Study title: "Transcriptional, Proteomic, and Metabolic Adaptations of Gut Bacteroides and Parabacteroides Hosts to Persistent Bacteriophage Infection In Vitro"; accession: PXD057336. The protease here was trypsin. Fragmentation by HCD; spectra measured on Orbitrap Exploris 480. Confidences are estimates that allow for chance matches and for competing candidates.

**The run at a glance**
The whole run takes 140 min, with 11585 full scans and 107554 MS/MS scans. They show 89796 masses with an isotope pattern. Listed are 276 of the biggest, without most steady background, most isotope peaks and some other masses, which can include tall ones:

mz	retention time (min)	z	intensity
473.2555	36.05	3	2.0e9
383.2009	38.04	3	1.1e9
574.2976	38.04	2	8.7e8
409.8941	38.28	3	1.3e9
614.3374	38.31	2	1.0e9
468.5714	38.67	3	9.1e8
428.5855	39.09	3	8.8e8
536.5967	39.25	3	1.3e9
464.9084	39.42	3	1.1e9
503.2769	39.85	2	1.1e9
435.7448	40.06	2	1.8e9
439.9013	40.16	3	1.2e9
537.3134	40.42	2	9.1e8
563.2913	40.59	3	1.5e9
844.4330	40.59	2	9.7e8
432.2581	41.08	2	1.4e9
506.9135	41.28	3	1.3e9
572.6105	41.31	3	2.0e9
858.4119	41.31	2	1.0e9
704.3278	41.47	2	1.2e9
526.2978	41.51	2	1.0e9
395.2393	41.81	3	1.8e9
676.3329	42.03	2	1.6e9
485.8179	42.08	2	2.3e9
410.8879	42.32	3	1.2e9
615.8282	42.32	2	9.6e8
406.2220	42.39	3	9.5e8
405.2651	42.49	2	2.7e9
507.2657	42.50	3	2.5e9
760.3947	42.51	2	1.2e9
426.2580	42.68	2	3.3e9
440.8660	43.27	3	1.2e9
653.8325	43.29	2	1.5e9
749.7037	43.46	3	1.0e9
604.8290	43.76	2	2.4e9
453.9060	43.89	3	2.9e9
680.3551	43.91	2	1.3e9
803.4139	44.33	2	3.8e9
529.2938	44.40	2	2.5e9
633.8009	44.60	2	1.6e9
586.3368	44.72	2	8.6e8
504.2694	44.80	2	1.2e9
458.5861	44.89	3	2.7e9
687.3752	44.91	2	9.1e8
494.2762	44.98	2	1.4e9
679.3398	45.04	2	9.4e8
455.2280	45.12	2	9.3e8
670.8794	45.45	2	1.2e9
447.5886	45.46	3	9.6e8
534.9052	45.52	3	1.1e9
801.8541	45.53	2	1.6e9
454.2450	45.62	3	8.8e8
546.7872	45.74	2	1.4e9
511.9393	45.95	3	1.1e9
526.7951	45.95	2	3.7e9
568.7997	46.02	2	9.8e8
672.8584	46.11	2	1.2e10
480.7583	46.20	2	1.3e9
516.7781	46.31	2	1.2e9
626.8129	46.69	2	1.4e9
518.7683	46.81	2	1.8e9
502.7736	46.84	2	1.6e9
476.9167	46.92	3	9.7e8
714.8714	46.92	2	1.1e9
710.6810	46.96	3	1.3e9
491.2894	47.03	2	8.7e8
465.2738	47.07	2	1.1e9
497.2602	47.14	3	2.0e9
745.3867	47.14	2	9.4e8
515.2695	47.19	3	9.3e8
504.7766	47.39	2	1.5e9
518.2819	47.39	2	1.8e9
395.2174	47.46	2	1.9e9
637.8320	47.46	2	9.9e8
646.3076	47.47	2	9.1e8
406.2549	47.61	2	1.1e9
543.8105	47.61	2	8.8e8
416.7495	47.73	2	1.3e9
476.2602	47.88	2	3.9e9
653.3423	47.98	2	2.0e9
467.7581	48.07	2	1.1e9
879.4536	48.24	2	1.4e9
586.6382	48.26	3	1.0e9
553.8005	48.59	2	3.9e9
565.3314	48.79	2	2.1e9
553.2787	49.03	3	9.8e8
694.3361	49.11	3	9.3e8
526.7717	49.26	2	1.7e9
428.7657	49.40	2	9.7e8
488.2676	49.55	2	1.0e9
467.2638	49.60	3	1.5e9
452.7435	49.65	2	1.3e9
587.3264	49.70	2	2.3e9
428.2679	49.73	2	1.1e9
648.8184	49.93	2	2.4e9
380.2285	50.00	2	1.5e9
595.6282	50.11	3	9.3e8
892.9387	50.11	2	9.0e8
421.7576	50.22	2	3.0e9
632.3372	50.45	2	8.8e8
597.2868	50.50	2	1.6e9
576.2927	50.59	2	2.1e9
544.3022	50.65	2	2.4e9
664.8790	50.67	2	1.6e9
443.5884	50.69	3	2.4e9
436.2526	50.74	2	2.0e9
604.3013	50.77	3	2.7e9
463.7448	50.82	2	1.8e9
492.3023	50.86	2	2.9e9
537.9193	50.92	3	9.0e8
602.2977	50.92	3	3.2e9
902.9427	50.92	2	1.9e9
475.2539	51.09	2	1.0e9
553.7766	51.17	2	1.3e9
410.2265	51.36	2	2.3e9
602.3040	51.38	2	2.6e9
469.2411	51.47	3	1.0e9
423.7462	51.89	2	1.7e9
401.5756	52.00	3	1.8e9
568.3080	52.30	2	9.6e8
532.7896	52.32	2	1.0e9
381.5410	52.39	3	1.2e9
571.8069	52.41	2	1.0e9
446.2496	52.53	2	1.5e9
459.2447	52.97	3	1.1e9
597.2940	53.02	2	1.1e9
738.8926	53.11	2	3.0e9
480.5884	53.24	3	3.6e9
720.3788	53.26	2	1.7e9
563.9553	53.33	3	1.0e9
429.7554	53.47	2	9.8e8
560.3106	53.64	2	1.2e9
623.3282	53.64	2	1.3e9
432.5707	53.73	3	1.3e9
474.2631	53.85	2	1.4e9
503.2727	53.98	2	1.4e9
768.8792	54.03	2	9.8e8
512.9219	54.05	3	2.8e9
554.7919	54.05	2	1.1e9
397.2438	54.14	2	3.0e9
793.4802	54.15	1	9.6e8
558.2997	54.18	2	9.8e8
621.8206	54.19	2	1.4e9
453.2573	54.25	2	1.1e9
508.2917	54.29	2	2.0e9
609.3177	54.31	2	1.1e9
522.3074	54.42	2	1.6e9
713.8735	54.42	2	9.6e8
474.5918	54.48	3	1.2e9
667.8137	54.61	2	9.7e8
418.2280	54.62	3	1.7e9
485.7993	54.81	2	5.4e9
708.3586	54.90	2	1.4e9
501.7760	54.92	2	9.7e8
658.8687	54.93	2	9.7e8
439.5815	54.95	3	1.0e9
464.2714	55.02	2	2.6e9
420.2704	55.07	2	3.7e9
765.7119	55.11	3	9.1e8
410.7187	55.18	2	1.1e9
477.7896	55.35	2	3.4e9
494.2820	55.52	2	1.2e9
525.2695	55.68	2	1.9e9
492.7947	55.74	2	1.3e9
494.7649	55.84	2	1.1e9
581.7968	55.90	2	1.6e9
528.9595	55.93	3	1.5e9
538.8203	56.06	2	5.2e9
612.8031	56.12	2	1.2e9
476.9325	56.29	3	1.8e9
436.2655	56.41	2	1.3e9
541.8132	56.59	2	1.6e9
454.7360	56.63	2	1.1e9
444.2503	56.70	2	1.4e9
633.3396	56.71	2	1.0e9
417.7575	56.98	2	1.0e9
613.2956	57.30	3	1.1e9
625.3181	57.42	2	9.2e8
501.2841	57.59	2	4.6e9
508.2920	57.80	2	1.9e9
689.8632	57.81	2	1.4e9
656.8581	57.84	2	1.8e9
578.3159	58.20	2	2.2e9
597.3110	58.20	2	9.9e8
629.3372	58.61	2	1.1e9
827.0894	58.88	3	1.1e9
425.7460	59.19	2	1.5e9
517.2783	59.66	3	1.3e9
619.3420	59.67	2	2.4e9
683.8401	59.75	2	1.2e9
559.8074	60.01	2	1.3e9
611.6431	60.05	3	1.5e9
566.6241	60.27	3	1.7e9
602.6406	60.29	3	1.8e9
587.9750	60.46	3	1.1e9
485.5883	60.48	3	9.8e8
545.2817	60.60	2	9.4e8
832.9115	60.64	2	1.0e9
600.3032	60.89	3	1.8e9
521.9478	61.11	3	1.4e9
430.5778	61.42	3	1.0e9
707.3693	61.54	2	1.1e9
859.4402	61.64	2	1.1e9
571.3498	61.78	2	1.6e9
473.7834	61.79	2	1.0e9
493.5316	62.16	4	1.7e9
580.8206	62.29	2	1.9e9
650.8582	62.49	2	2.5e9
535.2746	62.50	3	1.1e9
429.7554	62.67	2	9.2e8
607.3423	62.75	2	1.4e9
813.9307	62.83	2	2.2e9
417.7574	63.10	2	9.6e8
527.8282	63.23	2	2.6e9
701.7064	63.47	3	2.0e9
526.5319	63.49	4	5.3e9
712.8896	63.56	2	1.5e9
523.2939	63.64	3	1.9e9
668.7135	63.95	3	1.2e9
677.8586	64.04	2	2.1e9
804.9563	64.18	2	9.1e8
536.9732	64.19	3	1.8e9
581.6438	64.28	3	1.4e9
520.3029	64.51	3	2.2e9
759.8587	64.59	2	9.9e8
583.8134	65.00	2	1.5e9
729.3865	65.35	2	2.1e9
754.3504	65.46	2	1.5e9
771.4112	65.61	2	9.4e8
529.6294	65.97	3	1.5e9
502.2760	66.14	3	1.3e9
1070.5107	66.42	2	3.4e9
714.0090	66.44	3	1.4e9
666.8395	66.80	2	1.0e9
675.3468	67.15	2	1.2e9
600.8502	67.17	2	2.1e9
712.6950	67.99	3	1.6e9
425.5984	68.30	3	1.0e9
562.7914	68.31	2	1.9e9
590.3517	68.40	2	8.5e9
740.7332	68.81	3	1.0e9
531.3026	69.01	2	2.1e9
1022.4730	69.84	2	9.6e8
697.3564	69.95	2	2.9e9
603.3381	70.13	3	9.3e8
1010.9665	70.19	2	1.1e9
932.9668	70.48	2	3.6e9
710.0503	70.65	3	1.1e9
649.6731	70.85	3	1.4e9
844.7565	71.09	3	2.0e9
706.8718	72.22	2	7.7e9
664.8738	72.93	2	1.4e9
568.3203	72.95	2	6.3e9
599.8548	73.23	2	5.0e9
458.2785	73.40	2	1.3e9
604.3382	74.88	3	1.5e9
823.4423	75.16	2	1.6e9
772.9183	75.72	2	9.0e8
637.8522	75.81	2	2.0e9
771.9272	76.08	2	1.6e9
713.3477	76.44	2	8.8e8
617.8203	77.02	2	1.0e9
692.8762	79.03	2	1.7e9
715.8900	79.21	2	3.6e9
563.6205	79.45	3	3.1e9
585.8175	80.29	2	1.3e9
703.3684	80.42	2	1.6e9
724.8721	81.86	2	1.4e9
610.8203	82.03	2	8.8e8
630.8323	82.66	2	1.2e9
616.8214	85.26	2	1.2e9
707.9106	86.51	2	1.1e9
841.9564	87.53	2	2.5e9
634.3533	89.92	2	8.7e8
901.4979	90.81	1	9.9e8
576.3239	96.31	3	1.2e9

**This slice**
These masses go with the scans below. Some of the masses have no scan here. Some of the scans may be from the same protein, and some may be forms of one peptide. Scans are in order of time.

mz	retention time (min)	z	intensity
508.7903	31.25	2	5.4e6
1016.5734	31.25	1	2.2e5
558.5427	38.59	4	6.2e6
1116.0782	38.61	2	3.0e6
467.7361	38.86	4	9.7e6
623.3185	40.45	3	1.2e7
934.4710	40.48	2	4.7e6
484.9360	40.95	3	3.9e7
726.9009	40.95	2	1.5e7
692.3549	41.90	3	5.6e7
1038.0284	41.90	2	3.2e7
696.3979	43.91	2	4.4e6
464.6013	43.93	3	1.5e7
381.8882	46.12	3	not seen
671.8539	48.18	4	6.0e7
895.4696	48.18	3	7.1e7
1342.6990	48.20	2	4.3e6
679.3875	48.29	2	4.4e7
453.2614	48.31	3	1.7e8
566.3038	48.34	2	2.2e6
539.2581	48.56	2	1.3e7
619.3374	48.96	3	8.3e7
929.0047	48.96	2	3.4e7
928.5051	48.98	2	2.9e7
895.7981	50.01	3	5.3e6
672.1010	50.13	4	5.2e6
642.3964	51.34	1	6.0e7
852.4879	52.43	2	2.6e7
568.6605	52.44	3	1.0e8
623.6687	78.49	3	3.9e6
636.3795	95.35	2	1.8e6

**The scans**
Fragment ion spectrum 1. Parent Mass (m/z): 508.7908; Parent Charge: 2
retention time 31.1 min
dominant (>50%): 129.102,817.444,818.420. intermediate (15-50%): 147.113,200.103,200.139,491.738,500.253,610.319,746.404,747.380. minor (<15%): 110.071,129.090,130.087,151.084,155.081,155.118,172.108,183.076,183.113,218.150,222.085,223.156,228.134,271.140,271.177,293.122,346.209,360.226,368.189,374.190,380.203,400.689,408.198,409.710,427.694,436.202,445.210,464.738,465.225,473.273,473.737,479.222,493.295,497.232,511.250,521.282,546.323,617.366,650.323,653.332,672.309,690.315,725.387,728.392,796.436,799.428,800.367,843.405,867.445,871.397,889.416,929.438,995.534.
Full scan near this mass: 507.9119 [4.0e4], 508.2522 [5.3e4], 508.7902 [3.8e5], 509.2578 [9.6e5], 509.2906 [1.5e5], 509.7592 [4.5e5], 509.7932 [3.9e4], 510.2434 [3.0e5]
Candidates, best first:
1. AKAEASVAAAK, 0.99
Fragment annotation: {"129.102": "y1-H2O", "130.087": "y1-NH3", "147.113": "y1", "183.113": "b2-NH3", "200.139": "b2", "218.150": "y2", "271.177": "b3", "360.226": "y4", "473.273": "y10++", "546.323": "y6", "617.366": "y7", "728.392": "b8", "746.404": "y8", "799.428": "b9", "817.444": "y9"}

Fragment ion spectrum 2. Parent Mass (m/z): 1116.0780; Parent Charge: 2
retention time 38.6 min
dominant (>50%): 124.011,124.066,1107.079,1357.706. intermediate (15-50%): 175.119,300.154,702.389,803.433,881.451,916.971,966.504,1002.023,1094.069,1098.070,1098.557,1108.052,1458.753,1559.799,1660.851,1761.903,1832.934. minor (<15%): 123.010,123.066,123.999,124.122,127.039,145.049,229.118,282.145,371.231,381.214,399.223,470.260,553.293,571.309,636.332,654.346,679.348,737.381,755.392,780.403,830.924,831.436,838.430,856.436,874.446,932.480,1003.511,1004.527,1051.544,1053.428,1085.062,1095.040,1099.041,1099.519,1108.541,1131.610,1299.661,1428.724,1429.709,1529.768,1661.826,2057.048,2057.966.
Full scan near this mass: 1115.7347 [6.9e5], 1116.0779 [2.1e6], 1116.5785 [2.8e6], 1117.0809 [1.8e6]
Candidates, best first:
1. EVAVATTTTPEKAETPNSTKR, 0.99
Fragment annotation: {"175.119": "y1", "229.118": "b2", "282.145": "b3-H2O", "300.154": "b3", "371.231": "a4", "381.214": "b4-H2O", "399.223": "b4", "470.260": "b5", "553.293": "b6-H2O", "571.309": "b6", "654.346": "b7-H2O", "702.389": "y6", "755.392": "b8-H2O", "780.403": "y14++", "803.433": "y7", "830.924": "y15++", "856.436": "b9-H2O", "874.446": "b9", "881.451": "y16++", "916.971": "y17++", "932.480": "y8", "966.504": "y18++", "1002.023": "y19++", "1003.511": "y9", "1107.079": "prec-H2O++", "1131.610": "y10", "1357.706": "y12", "1428.724": "b14", "1458.753": "y13", "1529.768": "b15", "1559.799": "y14", "1660.851": "y15", "1761.903": "y16", "1832.934": "y17", "2057.048": "b20"}

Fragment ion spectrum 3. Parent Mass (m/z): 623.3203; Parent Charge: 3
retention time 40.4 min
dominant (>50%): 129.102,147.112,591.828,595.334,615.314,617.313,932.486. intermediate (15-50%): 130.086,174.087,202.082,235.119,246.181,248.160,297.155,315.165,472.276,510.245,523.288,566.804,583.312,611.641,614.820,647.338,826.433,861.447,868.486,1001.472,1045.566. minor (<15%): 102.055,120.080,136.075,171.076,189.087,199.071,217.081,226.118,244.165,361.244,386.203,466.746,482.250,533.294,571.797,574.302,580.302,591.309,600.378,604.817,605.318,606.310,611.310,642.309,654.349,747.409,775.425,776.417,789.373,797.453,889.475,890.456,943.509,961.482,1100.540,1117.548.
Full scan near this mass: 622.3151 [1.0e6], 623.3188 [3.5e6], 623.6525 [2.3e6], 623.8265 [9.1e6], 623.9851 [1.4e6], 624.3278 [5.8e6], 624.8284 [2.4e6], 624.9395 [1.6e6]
Candidates, best first:
1. ESTDKVFTANKNGDLTK, 0.99
Fragment annotation: {"102.055": "a1", "120.080": "imm F", "129.102": "y1-H2O", "130.086": "y1-NH3", "147.112": "y1", "189.087": "a2", "199.071": "b2-H2O", "217.081": "b2", "248.160": "y2", "315.165": "y6-H2O++", "361.244": "y3", "533.294": "y5", "580.302": "y16+++", "604.817": "y11++", "605.318": "y11++ M+1", "611.310": "b11++", "617.313": "prec-H2O+++", "642.309": "b6-H2O", "647.338": "y6", "654.349": "y12++", "775.425": "y7", "789.373": "b7-H2O", "826.433": "y15++", "861.447": "y16-NH3++", "889.475": "y8"}
Probably mixed in: NSLANM[+15.9949]KPEVK (2+, m/z 623.83): b2 202.082, y2 246.181, b4 386.203, y4 472.276, y6 747.409, y8 932.486, b9 1001.472, y9 1045.566, b10 1100.540

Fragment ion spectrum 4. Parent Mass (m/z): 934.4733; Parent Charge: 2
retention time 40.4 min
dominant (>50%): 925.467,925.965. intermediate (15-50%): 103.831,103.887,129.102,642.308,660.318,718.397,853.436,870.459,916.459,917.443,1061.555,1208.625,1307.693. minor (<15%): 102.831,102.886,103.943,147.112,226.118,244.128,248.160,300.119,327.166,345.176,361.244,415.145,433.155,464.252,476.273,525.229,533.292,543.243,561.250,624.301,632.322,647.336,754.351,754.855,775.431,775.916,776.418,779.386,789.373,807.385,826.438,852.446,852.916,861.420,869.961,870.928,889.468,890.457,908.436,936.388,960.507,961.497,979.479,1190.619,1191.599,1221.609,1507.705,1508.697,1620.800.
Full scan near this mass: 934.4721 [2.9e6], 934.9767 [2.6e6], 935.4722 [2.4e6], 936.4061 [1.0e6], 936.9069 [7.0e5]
The same neutral mass as scan 3, at another charge and at about the same time. Shared peaks include that scan's y1, y2, y3, y5, y6, y7, y8 and y15++.
Candidates, best first:
1. ESTDKVFTANKNGDLTK, 0.99
Fragment annotation: {"129.102": "y1-H2O", "147.112": "y1", "244.128": "int DK", "248.160": "y2", "300.119": "b3-H2O", "327.166": "int TDK-H2O", "345.176": "int TDK", "361.244": "y3", "415.145": "b4-H2O", "433.155": "b4", "476.273": "y4", "533.292": "y5", "543.243": "b5-H2O", "561.250": "b5", "632.322": "a6", "642.308": "b6-H2O", "647.336": "y6", "660.318": "b6", "718.397": "y13++", "754.351": "b14++", "754.855": "b14++ M+1", "775.431": "y7", "775.916": "y14++", "776.418": "y14++ M+1", "789.373": "b7-H2O", "807.385": "b7", "826.438": "y15++", "852.916": "b16-NH3++", "861.420": "b16++", "869.961": "y16++", "889.468": "y8", "908.436": "b8", "925.467": "prec-H2O++", "925.965": "prec-NH3++", "960.507": "y9", "979.479": "b9", "1061.555": "y10", "1190.619": "y11-H2O", "1191.599": "y11-NH3", "1208.625": "y11", "1221.609": "b11", "1307.693": "y12", "1507.705": "b14", "1508.697": "b14 M+1", "1620.800": "b15"}

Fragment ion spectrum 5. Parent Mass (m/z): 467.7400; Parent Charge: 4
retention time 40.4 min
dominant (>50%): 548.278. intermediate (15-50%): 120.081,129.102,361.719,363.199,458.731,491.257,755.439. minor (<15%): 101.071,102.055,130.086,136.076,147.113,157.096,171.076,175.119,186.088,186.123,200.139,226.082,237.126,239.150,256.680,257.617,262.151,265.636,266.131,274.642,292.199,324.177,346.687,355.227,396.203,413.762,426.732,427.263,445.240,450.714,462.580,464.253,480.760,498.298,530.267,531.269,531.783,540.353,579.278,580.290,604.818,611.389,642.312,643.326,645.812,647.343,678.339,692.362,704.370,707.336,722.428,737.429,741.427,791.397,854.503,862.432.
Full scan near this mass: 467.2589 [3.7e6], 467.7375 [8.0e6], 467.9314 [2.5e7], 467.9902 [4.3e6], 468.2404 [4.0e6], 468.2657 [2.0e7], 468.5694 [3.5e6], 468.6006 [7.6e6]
Same neutral mass as scan 3, in a different charge state and at about the same time. Shared peaks include scan 3's y1, y6 and y11++.
Candidates, best first:
1. ESTDKVFTANKNGDLTK, 0.90
Fragment annotation: {"102.055": "a1", "120.081": "imm F", "129.102": "y1-H2O", "130.086": "y1-NH3", "147.113": "y1", "324.177": "y6++", "445.240": "y8++", "480.760": "y9++", "604.818": "y11++", "642.312": "b6-H2O", "647.343": "y6"}
Probably mixed in: GKQLLASGVGQTSR (3+, m/z 467.93): y1 175.119, b2 186.123, y2 262.151, y3 363.199, y4 491.257, b5 540.353, y5 548.278, b6 611.389, y7 704.370, b8 755.439, y8 791.397

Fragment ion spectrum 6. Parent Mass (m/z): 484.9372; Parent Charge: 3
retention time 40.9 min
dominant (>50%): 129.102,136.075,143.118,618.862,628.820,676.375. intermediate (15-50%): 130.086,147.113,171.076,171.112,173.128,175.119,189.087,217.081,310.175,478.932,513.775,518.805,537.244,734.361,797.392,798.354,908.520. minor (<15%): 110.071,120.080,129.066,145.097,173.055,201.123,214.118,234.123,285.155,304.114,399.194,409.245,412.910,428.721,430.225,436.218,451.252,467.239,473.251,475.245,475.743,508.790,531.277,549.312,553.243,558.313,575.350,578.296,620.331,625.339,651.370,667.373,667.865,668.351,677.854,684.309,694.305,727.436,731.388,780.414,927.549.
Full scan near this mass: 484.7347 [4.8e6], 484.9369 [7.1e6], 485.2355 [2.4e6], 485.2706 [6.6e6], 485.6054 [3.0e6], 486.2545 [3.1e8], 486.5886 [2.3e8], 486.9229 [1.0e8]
Candidates, best first:
1. TDSLKKEELVYK, 0.99
Fragment annotation: {"129.102": "y1-H2O", "130.086": "y1-NH3", "136.075": "imm Y", "147.113": "y1", "173.128": "int SL-CO", "189.087": "a2", "201.123": "int SL", "217.081": "b2", "304.114": "b3", "310.175": "y2", "409.245": "y3", "412.910": "y10+++", "451.252": "y11+++", "478.932": "prec-H2O+++", "513.775": "b9-H2O++", "518.805": "y8++", "575.350": "y9++", "618.862": "y10++", "651.370": "y5", "667.373": "y11-H2O++", "667.865": "y11-NH3++", "676.375": "y11++", "780.414": "y6"}

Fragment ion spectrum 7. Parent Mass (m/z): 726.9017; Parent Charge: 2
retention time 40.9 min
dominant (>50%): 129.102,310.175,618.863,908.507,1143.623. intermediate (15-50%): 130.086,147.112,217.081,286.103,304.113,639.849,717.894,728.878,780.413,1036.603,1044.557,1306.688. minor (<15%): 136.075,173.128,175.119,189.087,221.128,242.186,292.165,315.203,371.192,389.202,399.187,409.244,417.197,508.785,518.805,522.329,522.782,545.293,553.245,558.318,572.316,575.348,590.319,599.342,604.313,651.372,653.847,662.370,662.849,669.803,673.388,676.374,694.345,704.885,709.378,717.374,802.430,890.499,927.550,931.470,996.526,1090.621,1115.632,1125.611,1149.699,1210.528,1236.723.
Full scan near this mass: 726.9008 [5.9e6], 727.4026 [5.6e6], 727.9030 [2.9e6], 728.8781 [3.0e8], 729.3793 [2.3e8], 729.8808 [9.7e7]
Same neutral mass as scan 6, in a different charge state and at about the same time. The peaks in common include scan 6's y2, y3, y5, y6, y8++, y9++, y10++ and y11++.
Candidates, best first:
1. TDSLKKEELVYK, 0.99
Fragment annotation: {"129.102": "y1-H2O", "130.086": "y1-NH3", "136.075": "imm Y", "147.112": "y1", "189.087": "a2", "217.081": "b2", "242.186": "int LK", "286.103": "b3-H2O", "292.165": "y2-H2O", "304.113": "b3", "310.175": "y2", "389.202": "a4", "399.187": "b4-H2O", "409.244": "y3", "417.197": "b4", "518.805": "y8++", "522.329": "y4", "522.782": "b9++", "545.293": "b5", "572.316": "b10++", "575.348": "y9++", "618.863": "y10++", "651.372": "y5", "653.847": "b11++", "673.388": "b6", "676.374": "y11++", "717.894": "prec-H2O++", "780.413": "y6", "802.430": "b7", "890.499": "y7-H2O", "908.507": "y7", "931.470": "b8", "1036.603": "y8", "1044.557": "b9", "1115.632": "a10", "1125.611": "b10-H2O", "1143.623": "b10", "1236.723": "y10", "1306.688": "b11"}

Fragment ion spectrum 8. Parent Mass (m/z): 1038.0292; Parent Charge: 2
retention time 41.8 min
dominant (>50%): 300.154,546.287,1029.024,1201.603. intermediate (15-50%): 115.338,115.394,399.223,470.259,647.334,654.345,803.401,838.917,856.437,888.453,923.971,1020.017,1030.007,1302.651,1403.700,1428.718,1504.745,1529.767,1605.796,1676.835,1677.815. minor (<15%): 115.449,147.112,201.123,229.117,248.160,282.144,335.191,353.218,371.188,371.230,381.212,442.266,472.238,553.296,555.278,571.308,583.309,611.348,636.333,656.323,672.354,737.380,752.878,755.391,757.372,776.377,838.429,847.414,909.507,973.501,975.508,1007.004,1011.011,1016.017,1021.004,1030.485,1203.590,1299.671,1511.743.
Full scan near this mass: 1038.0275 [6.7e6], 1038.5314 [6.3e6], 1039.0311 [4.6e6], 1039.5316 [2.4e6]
Relative to scan 2, the neutral mass is about 156.10 Da lighter. The peaks in common include scan 2's b2, b3, b4, b5, b6, b14 and b15. Shifted by that mass: scan 2's y6 to 546.287 (y5 here), y7 to 647.334 (y6 here), y8 to 776.377 (y7 here), y9 to 847.414 (y8 here), y10 to 975.508 (y9 here).
Candidates, best first:
1. EVAVATTTTPEKAETPNSTK, 0.99
Fragment annotation: {"147.112": "y1", "201.123": "a2", "229.117": "b2", "248.160": "y2", "282.144": "b3-H2O", "300.154": "b3", "335.191": "y3", "371.230": "a4", "381.212": "b4-H2O", "399.223": "b4", "442.266": "a5", "470.259": "b5", "546.287": "y5", "553.296": "b6-H2O", "555.278": "int PEKAE", "571.308": "b6", "647.334": "y6", "654.345": "b7-H2O", "656.323": "int PEKAET", "672.354": "b7", "752.878": "y14++", "755.391": "b8-H2O", "776.377": "y7", "803.401": "y15++", "838.917": "y16++", "847.414": "y8", "856.437": "b9-H2O", "888.453": "y17++", "923.971": "y18++", "973.501": "y19++", "975.508": "y9", "1029.024": "prec-H2O++", "1201.603": "y11", "1299.671": "b13", "1302.651": "y12", "1403.700": "y13", "1428.718": "b14", "1504.745": "y14", "1511.743": "b15-H2O", "1529.767": "b15", "1605.796": "y15", "1676.835": "y16"}

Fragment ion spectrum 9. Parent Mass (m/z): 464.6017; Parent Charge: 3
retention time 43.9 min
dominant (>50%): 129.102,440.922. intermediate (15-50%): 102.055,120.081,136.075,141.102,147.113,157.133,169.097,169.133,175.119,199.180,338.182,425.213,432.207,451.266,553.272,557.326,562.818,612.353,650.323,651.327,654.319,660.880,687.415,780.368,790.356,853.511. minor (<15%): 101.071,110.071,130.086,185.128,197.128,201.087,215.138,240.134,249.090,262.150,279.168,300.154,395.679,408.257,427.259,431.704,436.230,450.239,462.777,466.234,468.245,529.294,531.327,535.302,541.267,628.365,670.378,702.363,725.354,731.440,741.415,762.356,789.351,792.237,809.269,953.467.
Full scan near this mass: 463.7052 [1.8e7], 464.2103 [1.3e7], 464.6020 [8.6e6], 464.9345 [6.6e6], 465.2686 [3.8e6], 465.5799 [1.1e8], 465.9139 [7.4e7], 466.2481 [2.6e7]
Candidates, best first:
1. APVAEAPKAPIAEK, 0.99
Fragment annotation: {"102.055": "imm E", "129.102": "y1-H2O", "130.086": "y1-NH3", "141.102": "a2", "147.113": "y1", "169.097": "b2", "279.168": "y5++", "300.154": "int VAE", "427.259": "y8++", "440.922": "y13+++", "450.239": "b5-H2O", "462.777": "y9++", "468.245": "b5", "557.326": "y5", "562.818": "y11++", "612.353": "y12++", "628.365": "y6", "660.880": "y13++", "853.511": "y8"}
Probably mixed in: AIEKDLATQYSR (3+, m/z 465.58): y1 175.119, b2 185.128, y2 262.150, y3 425.213, y4 553.272, y5 654.319, b6 670.378, y6 725.354, b7 741.415, y8 953.467

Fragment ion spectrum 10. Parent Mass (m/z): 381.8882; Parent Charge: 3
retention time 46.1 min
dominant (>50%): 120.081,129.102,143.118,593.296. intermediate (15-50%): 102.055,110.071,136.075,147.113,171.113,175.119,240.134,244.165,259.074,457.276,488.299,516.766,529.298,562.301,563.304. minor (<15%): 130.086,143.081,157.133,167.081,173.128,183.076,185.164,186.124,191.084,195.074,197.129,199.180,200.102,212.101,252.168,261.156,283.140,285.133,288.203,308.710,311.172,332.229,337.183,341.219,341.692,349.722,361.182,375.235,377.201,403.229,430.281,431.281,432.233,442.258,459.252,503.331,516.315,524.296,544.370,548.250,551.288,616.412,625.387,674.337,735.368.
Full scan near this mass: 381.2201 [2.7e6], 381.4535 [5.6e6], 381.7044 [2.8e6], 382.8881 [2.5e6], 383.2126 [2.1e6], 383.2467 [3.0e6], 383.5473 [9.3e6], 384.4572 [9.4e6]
Candidates, best first:
1. NGNELLSIKR, 0.65
Fragment annotation: {"102.055": "imm E", "175.119": "y1", "252.168": "y4++", "308.710": "y5++", "503.331": "y4", "616.412": "y5"}

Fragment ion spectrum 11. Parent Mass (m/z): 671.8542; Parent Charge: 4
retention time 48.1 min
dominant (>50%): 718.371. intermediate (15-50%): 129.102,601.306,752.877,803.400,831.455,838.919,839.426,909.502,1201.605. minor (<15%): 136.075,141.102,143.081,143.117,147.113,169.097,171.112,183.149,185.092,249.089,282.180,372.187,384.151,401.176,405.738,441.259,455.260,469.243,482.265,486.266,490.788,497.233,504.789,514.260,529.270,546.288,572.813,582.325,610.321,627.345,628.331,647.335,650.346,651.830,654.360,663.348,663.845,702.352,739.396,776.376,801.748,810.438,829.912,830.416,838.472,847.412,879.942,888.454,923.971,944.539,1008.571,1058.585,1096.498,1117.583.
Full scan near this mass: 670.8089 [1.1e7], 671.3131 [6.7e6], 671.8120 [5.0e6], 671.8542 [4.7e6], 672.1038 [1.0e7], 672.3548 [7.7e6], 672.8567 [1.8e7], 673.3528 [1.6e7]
Relative to scan 8, the neutral mass is about 609.34 Da heavier. Recurring here: that scan's y7, y8, y11, y14++, y15++, y16++, y17++ and y18++. Shifted by that mass: that scan's b2 to 838.472 (b8 here), b3 to 909.502 (b9 here), b4 to 1008.571 (b10 here).
Candidates, best first:
1. APIAEKEVAVATTTTPEKAETPNSTK, 0.99
Fragment annotation: {"129.102": "y1-H2O", "141.102": "a2", "143.117": "int VA-CO", "147.113": "y1", "169.097": "b2", "171.112": "int VA", "282.180": "b3", "482.265": "b5", "504.789": "b10++", "546.288": "y5", "601.306": "y11++", "647.335": "y6", "651.830": "y12++", "702.352": "y13++", "739.396": "b7", "752.877": "y14++", "776.376": "y7", "801.748": "y23+++", "803.400": "y15++", "829.912": "y16-H2O++", "830.416": "y16-H2O++ M+1", "838.472": "b8", "838.919": "y16++", "839.426": "y16++ M+1", "847.412": "y8", "879.942": "y17-NH3++", "888.454": "y17++", "909.502": "b9", "923.971": "y18++", "1008.571": "b10", "1201.605": "y11"}
Probably mixed in: AASGNIIPSSTGAAK (2+, m/z 672.85): b2 143.081, b5 401.176, b6 514.260, b7 627.345, y8 718.371, y9 831.455, y10 944.539, y11 1058.585

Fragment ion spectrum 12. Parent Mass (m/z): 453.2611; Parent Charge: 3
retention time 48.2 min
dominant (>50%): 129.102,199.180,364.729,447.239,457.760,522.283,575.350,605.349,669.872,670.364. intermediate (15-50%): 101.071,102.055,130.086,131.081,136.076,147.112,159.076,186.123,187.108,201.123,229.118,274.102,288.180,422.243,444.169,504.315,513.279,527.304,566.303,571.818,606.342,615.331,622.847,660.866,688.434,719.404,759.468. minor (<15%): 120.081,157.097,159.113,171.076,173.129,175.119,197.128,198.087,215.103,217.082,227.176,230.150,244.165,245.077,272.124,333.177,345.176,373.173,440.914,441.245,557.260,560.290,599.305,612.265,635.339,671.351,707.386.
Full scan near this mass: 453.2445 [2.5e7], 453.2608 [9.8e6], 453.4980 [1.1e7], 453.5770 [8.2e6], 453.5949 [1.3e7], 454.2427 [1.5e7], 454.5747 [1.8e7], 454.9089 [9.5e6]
Candidates, best first:
1. ILDEQAIAGATKK, 0.99
Fragment annotation: {"101.071": "imm Q", "102.055": "imm E", "129.102": "y1-H2O", "130.086": "y1-NH3", "147.112": "y1", "199.180": "a2", "227.176": "b2", "288.180": "y6++", "444.169": "int DEQA", "504.315": "y5", "566.303": "y11++", "575.350": "y6", "599.305": "b5", "606.342": "b12++", "622.847": "y12++", "688.434": "y7", "759.468": "y8"}

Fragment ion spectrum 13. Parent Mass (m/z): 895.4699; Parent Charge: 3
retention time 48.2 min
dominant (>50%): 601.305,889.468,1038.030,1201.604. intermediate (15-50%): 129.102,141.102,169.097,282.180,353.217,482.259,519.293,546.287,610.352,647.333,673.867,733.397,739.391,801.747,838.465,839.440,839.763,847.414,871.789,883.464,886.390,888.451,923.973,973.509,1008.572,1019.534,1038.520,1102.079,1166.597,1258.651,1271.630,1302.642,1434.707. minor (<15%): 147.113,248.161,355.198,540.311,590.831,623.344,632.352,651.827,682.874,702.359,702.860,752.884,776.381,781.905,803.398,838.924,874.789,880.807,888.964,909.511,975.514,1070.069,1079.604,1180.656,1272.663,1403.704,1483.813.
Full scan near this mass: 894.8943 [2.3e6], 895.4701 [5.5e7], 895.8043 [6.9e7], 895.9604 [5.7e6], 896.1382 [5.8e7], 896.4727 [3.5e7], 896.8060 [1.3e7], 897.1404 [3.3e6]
The same neutral mass as scan 11, at another charge and at about the same time. Recurring here: that scan's y12++, y13++, y14++, y15++, y16++, y17++, y18++ and y23+++.
Candidates, best first:
1. APIAEKEVAVATTTTPEKAETPNSTK, 0.99
Fragment annotation: {"129.102": "y1-H2O", "141.102": "a2", "147.113": "y1", "169.097": "b2", "248.161": "y2", "282.180": "b3", "353.217": "b4", "355.198": "int PEK", "482.259": "b5", "540.311": "b11++", "546.287": "y5", "590.831": "b12++", "601.305": "y11++", "610.352": "b6", "632.352": "b13-H2O++", "647.333": "y6", "651.827": "y12++", "682.874": "b14-H2O++", "702.359": "y13++", "702.860": "y13++ M+1", "733.397": "b15-H2O++", "739.391": "b7", "752.884": "y14++", "776.381": "y7", "801.747": "y23+++", "803.398": "y15++", "838.465": "b8", "838.924": "y16++", "839.440": "y24+++", "847.414": "y8", "871.789": "y25+++", "888.451": "y17++", "889.468": "prec-H2O+++", "909.511": "b9", "923.973": "y18++", "973.509": "y19++", "975.514": "y9", "1008.572": "b10", "1019.534": "b20++", "1038.030": "y20++", "1070.069": "b21++", "1079.604": "b11", "1102.079": "y21++", "1166.597": "y22++", "1180.656": "b12", "1201.604": "y11", "1258.651": "y24++", "1302.642": "y12", "1403.704": "y13", "1483.813": "b15"}

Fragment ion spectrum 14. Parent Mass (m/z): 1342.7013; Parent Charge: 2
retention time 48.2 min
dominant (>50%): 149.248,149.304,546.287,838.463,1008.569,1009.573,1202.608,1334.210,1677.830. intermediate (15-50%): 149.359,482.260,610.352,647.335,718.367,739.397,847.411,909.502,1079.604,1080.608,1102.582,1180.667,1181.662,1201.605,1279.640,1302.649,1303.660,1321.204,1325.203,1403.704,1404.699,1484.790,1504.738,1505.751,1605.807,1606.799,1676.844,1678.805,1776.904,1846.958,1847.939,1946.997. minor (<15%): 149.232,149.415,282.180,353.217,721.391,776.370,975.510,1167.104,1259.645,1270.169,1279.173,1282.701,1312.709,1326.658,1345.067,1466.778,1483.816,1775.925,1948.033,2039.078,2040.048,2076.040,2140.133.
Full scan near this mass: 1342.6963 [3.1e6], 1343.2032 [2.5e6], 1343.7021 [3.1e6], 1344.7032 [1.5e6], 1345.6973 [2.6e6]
Same neutral mass as scan 13, at another charge and at about the same time. Shared peaks include that scan's y5, y6, y7, y8, y9, y11, y12 and y13.
Candidates, best first:
1. APIAEKEVAVATTTTPEKAETPNSTK, 0.99
Fragment annotation: {"282.180": "b3", "353.217": "b4", "482.260": "b5", "546.287": "y5", "610.352": "b6", "647.335": "y6", "721.391": "b7-H2O", "739.397": "b7", "776.370": "y7", "838.463": "b8", "847.411": "y8", "909.502": "b9", "975.510": "y9", "1008.569": "b10", "1009.573": "b10 M+1", "1079.604": "b11", "1080.608": "b11 M+1", "1167.104": "b23-NH3++", "1180.667": "b12", "1181.662": "b12 M+1", "1201.605": "y11", "1202.608": "y11 M+1", "1302.649": "y12", "1303.660": "y12 M+1", "1403.704": "y13", "1404.699": "y13 M+1", "1466.778": "b15-NH3", "1483.816": "b15", "1504.738": "y14", "1505.751": "y14 M+1", "1605.807": "y15", "1606.799": "y15 M+1", "1676.844": "y16", "1846.958": "y18"}

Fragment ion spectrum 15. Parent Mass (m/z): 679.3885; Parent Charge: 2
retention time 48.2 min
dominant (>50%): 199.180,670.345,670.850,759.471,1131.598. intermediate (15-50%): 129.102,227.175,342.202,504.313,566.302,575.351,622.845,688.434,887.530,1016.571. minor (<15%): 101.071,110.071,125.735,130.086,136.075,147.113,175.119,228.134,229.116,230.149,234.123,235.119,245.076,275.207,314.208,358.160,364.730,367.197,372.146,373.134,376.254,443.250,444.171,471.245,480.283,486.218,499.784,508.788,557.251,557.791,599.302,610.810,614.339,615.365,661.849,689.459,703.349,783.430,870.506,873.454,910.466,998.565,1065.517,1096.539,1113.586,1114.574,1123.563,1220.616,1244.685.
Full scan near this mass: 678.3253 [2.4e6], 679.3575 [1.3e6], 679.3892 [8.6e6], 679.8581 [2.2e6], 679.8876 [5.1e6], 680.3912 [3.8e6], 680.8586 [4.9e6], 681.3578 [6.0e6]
Same neutral mass as scan 12, at another charge and at about the same time. Recurring here: scan 12's b5, y1, y5, y6, y7, y8, y11++ and y12++.
Candidates, best first:
1. ILDEQAIAGATKK, 0.99
Fragment annotation: {"101.071": "imm Q", "129.102": "y1-H2O", "130.086": "y1-NH3", "147.113": "y1", "199.180": "a2", "227.175": "b2", "229.116": "int LD", "230.149": "int TK", "245.076": "int DE", "275.207": "y2", "314.208": "a3", "342.202": "b3", "358.160": "int LDE", "373.134": "int DEQ", "376.254": "y3", "443.250": "a4", "444.171": "int DEQA", "471.245": "b4", "486.218": "int LDEQ", "499.784": "y10-H2O++", "504.313": "y5", "508.788": "y10++", "557.791": "y11-NH3++", "566.302": "y11++", "575.351": "y6", "599.302": "b5", "622.845": "y12++", "670.345": "b6", "688.434": "y7", "759.471": "y8", "783.430": "b7", "870.506": "y9-NH3", "887.530": "y9", "998.565": "y10-H2O", "1016.571": "y10", "1113.586": "y11-H2O", "1114.574": "y11-NH3", "1131.598": "y11", "1244.685": "y12"}

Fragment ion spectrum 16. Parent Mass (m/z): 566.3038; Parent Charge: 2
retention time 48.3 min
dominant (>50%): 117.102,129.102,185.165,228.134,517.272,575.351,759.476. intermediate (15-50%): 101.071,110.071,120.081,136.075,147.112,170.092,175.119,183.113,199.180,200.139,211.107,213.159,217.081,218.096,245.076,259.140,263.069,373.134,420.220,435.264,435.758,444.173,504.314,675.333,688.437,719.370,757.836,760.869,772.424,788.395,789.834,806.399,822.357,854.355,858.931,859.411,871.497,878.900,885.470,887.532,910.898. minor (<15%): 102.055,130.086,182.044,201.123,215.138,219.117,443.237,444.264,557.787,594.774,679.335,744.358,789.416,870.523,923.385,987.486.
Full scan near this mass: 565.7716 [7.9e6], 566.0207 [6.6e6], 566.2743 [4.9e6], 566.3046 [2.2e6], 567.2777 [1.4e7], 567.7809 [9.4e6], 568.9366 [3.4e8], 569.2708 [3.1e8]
Compared with scan 12, the neutral mass is about 226.17 Da lighter. Shared peaks include that scan's y1, y5, y6, y7 and y8. Shifted by that mass: scan 12's b5 to 373.134 (b3 here).
Candidates, best first:
1. DEQAIAGATKK, 0.99
Fragment annotation: {"101.071": "imm Q", "102.055": "imm E", "129.102": "y1-H2O", "130.086": "y1-NH3", "147.112": "y1", "217.081": "a2", "245.076": "b2", "373.134": "b3", "435.264": "y9-H2O++", "435.758": "y9-NH3++", "444.173": "b4", "444.264": "y9++", "504.314": "y5", "557.787": "prec-NH3++", "575.351": "y6", "688.437": "y7", "759.476": "y8", "887.532": "y9"}

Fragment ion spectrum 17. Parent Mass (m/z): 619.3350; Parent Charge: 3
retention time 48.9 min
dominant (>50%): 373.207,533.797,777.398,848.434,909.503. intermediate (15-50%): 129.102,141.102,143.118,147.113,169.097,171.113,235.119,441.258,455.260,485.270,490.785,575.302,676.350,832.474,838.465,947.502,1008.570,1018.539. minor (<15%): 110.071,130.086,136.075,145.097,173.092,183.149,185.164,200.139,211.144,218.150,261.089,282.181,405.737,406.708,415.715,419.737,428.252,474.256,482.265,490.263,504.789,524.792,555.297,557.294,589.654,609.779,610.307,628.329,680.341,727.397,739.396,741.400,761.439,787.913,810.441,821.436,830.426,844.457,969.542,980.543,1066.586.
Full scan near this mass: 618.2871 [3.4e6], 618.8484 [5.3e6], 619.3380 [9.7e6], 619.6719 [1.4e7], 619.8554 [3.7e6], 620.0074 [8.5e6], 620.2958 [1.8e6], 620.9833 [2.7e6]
Compared with scan 11, this peptide measures about 828.40 Da lighter. The peaks in common include that scan's b3, b5, b7, b8, b9, b10, b10++ and y1. Shifted by that mass: that scan's y11 to 373.207 (y3 here).
Candidates, best first:
1. APIAEKEVAVATTTTPEK, 0.99
Fragment annotation: {"129.102": "y1-H2O", "130.086": "y1-NH3", "141.102": "a2", "143.118": "int VA-CO", "145.097": "int AT-CO", "147.113": "y1", "169.097": "b2", "171.113": "int VA", "173.092": "int AT", "183.149": "int PI-CO", "211.144": "int PI", "282.181": "b3", "373.207": "y3", "415.715": "y8-H2O++", "419.737": "b8++", "428.252": "int KEVA", "474.256": "y4", "482.265": "b5", "504.789": "b10++", "557.294": "y5-H2O", "575.302": "y5", "676.350": "y6", "739.396": "b7", "777.398": "y7", "787.913": "y15++", "821.436": "b8-NH3", "830.426": "y8-H2O", "838.465": "b8", "844.457": "y16++", "848.434": "y8", "909.503": "b9", "947.502": "y9", "1008.570": "b10", "1018.539": "y10"}

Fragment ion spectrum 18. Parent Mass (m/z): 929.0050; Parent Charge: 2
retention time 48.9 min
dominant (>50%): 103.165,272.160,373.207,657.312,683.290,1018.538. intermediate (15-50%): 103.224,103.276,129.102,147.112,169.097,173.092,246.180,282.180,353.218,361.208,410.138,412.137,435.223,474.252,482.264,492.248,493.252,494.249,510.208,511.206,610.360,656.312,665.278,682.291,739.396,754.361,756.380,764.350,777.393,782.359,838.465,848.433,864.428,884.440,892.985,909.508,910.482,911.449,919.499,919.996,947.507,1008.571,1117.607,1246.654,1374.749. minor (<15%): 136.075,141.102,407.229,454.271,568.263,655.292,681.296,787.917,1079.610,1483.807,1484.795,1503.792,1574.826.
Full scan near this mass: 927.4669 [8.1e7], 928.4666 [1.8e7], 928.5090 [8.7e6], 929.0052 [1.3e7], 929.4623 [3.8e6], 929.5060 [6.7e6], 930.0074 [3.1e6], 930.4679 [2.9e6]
Candidates, best first:
1. APIAEKEVAVATTTTPEK at M+1, 0.99
Fragment annotation: {"129.102": "y1-H2O", "141.102": "a2", "147.112": "y1", "169.097": "b2", "173.092": "int AT", "272.160": "int VAT", "282.180": "b3", "353.218": "b4", "373.207": "y3", "474.252": "y4", "482.264": "b5", "610.360": "b6", "739.396": "b7", "777.393": "y7", "787.917": "y15++", "838.465": "b8", "848.433": "y8", "892.985": "y17++", "909.508": "b9", "919.499": "prec-H2O++", "919.996": "prec-NH3++", "947.507": "y9", "1008.571": "b10", "1018.538": "y10", "1079.610": "b11", "1117.607": "y11", "1246.654": "y12", "1374.749": "y13", "1483.807": "b15", "1503.792": "y14", "1574.826": "y15"}

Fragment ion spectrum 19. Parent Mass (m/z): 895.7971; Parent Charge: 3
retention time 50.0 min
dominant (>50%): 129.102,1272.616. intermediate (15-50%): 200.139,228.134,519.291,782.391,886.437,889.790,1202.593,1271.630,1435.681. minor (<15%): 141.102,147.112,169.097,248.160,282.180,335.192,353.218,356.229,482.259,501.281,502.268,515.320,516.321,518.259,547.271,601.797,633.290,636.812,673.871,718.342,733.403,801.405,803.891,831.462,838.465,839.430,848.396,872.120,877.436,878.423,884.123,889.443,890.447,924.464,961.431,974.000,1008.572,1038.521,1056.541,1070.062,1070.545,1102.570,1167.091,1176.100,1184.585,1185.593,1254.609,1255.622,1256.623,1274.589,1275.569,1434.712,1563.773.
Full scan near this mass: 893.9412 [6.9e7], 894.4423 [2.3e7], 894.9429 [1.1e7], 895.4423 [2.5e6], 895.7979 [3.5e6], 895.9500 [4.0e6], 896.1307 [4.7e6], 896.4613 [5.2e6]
Compared with scan 14, the neutral mass is about 0.98 Da heavier. The peaks in common include that scan's b3, b4, b5, b8 and b10. Moved by the same mass: that scan's y5 to 547.271, y8 to 848.396, y11 to 1202.593.
Candidates, best first:
1. APIAEKEVAVATTTTPEKAETPN[+0.9840]STK, 0.98
Fragment annotation: {"129.102": "y1-H2O", "141.102": "a2", "147.112": "y1", "169.097": "b2", "248.160": "y2", "282.180": "b3", "335.192": "y3", "353.218": "b4", "482.259": "b5", "547.271": "y5", "601.797": "y11++", "733.403": "b15-H2O++", "803.891": "y15++", "838.465": "b8", "848.396": "y8", "872.120": "y25+++", "889.790": "prec-H2O+++", "924.464": "y18++", "974.000": "y19++", "1008.572": "b10", "1038.521": "y20++", "1070.062": "b21++", "1102.570": "y21++", "1167.091": "y22++", "1176.100": "b23++", "1184.585": "y11-H2O", "1185.593": "y11-H2O M+1", "1202.593": "y11"}

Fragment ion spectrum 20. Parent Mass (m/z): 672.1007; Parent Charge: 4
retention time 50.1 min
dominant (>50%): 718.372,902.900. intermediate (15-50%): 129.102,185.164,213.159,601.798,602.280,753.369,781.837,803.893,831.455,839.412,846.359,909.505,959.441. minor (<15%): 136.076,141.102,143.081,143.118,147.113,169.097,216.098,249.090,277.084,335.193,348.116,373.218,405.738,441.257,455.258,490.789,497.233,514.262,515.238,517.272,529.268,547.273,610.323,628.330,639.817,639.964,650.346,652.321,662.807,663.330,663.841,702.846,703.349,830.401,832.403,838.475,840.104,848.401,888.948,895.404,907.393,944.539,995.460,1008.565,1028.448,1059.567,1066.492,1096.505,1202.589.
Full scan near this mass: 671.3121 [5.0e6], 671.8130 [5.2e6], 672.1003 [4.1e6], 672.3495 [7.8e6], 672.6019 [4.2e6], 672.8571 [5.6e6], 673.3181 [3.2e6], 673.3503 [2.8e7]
The same neutral mass as scan 19, in a different charge state and at about the same time. The peaks in common include that scan's b10, y1, y3, y5, y8, y11, y11++ and y15++.
Candidates, best first:
1. APIAEKEVAVATTTTPEKAETPN[+0.9840]STK, 0.95
Fragment annotation: {"129.102": "y1-H2O", "141.102": "a2", "147.113": "y1", "169.097": "b2", "335.193": "y3", "455.258": "b9++", "547.273": "y5", "601.798": "y11++", "652.321": "y12++", "702.846": "y13++", "703.349": "y13++ M+1", "753.369": "y14++", "803.893": "y15++", "839.412": "y16++", "848.401": "y8", "888.948": "y17++", "909.505": "b9", "1008.565": "b10", "1202.589": "y11"}

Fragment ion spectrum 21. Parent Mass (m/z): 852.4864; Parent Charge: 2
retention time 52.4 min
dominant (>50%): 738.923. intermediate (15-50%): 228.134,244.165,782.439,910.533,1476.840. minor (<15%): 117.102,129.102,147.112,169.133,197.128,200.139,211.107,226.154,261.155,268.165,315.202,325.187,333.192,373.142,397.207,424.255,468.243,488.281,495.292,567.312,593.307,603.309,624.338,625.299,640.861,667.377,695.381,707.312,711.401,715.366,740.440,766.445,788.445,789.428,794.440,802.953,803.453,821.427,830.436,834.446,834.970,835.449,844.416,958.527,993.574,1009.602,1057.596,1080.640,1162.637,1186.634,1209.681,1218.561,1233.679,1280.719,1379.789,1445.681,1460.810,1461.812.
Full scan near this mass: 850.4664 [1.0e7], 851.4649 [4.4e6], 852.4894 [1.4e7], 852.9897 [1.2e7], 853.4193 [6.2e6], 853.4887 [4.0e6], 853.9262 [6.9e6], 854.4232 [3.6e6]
Candidates, best first:
1. VQPVAEAVKAPVAEAPK, 0.99
Fragment annotation: {"129.102": "y1-H2O", "147.112": "y1", "169.133": "int PV-CO", "197.128": "int PV", "200.139": "a2", "211.107": "b2-NH3", "226.154": "y2-H2O", "228.134": "b2", "244.165": "y2", "268.165": "int PVA", "315.202": "y3", "325.187": "b3", "397.207": "int PVAE", "424.255": "b4", "468.243": "int PVAEA", "488.281": "b10-H2O++", "495.292": "b5", "567.312": "int PVAEAV", "624.338": "b6", "640.861": "y13++", "711.401": "y7", "738.923": "y15++", "766.445": "a8", "782.439": "y8", "794.440": "b8", "802.953": "y16++", "803.453": "y16++ M+1", "910.533": "y9", "993.574": "b10", "1009.602": "y10", "1080.640": "y11", "1209.681": "y12", "1280.719": "y13", "1379.789": "y14", "1460.810": "b15", "1461.812": "b15 M+1", "1476.840": "y15"}
Probably mixed in: EFNEEVKNIDGAVNK (2+, m/z 853.42): y2 261.155, y6 603.309, y8 830.436, y9 958.527, y10 1057.596, y11 1186.634, b10 1218.561, b13 1445.681

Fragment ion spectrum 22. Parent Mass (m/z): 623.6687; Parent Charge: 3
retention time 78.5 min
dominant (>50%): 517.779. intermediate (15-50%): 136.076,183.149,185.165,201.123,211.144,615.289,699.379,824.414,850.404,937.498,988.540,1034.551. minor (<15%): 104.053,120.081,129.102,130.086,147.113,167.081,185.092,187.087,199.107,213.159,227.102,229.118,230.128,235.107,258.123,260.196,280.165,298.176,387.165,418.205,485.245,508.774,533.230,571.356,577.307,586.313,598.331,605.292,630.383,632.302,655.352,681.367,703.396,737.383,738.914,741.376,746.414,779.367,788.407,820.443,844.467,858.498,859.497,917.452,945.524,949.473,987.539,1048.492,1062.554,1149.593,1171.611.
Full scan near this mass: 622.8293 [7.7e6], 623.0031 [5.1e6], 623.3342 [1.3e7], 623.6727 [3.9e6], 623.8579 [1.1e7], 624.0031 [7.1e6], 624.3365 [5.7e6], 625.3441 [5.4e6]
Candidates, best first: no peptide assigned

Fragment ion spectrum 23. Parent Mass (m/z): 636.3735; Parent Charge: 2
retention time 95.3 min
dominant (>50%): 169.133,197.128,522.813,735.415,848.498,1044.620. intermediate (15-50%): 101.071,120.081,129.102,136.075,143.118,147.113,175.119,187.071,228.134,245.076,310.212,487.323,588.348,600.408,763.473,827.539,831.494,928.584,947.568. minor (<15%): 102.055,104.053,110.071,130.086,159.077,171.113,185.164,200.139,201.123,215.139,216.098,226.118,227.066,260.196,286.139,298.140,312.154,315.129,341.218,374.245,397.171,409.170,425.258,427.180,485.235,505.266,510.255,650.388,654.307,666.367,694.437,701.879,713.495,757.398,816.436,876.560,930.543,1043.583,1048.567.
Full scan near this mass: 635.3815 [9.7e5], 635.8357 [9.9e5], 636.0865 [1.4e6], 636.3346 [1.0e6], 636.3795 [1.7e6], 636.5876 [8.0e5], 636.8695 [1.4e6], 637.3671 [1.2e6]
Candidates, best first:
1. GGIPVLFNSIVR, 0.99
Fragment annotation: {"120.081": "imm F", "175.119": "y1", "200.139": "a3", "228.134": "b3", "310.212": "int IPV", "522.813": "y9++", "588.348": "y5", "735.415": "y6", "848.498": "y7", "930.543": "y8-NH3", "947.568": "y8", "1044.620": "y9"}
Probably mixed in: EDVTNIILNLK (2+, m/z 636.37): y1 147.113, b2 245.076, y2 260.196, y4 487.323, y5 600.408, y6 713.495, y7 827.539, y8 928.584

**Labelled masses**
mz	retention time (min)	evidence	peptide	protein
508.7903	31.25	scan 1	AKAEASVAAAK	rho
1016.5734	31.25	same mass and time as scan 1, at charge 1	AKAEASVAAAK	rho
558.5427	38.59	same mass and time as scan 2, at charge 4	EVAVATTTTPEKAETPNSTKR	rho
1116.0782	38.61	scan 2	EVAVATTTTPEKAETPNSTKR	rho
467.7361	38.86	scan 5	ESTDKVFTANKNGDLTK	rho
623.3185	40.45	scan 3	ESTDKVFTANKNGDLTK	rho
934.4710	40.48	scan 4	ESTDKVFTANKNGDLTK	rho
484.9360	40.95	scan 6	TDSLKKEELVYK	rho
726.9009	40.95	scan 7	TDSLKKEELVYK	rho
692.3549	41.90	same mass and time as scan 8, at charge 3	EVAVATTTTPEKAETPNSTK	rho
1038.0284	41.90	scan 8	EVAVATTTTPEKAETPNSTK	rho
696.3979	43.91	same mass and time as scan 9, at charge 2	APVAEAPKAPIAEK	rho
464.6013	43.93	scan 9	APVAEAPKAPIAEK	rho
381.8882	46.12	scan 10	NGNELLSIKR (uncertain)	Pectinesterase (A0A6N2WBR1), if the peptide is right
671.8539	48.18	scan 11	APIAEKEVAVATTTTPEKAETPNSTK	rho
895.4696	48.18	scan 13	APIAEKEVAVATTTTPEKAETPNSTK	rho
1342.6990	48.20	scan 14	APIAEKEVAVATTTTPEKAETPNSTK	rho
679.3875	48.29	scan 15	ILDEQAIAGATKK	rho
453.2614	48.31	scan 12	ILDEQAIAGATKK	rho
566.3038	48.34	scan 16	DEQAIAGATKK	rho
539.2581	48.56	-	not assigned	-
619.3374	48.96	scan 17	APIAEKEVAVATTTTPEK	rho
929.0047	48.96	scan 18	APIAEKEVAVATTTTPEK at M+1	rho
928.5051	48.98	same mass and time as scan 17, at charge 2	APIAEKEVAVATTTTPEK	rho
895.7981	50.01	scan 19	APIAEKEVAVATTTTPEKAETPN[+0.9840]STK	rho
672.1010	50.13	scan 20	APIAEKEVAVATTTTPEKAETPN[+0.9840]STK	rho
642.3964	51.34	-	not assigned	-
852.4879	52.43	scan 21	VQPVAEAVKAPVAEAPK	rho
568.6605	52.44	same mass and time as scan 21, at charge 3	VQPVAEAVKAPVAEAPK	rho
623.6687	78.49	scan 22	not assigned	-
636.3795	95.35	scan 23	GGIPVLFNSIVR	Pectinesterase (A0A6N2WBR1)

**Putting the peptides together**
- Scans 1, 2, 3, 4, 5, 6, 7, 8, 9, 11, 12, 13, 14, 15, 16, 17, 18, 19, 20 and 21: 11 peptides of Transcription termination factor Rho (rho, A0AAQ0RRM6, Bacteroides intestinalis). These scans cover residues 27-51 and 77-148 of its 687 residues.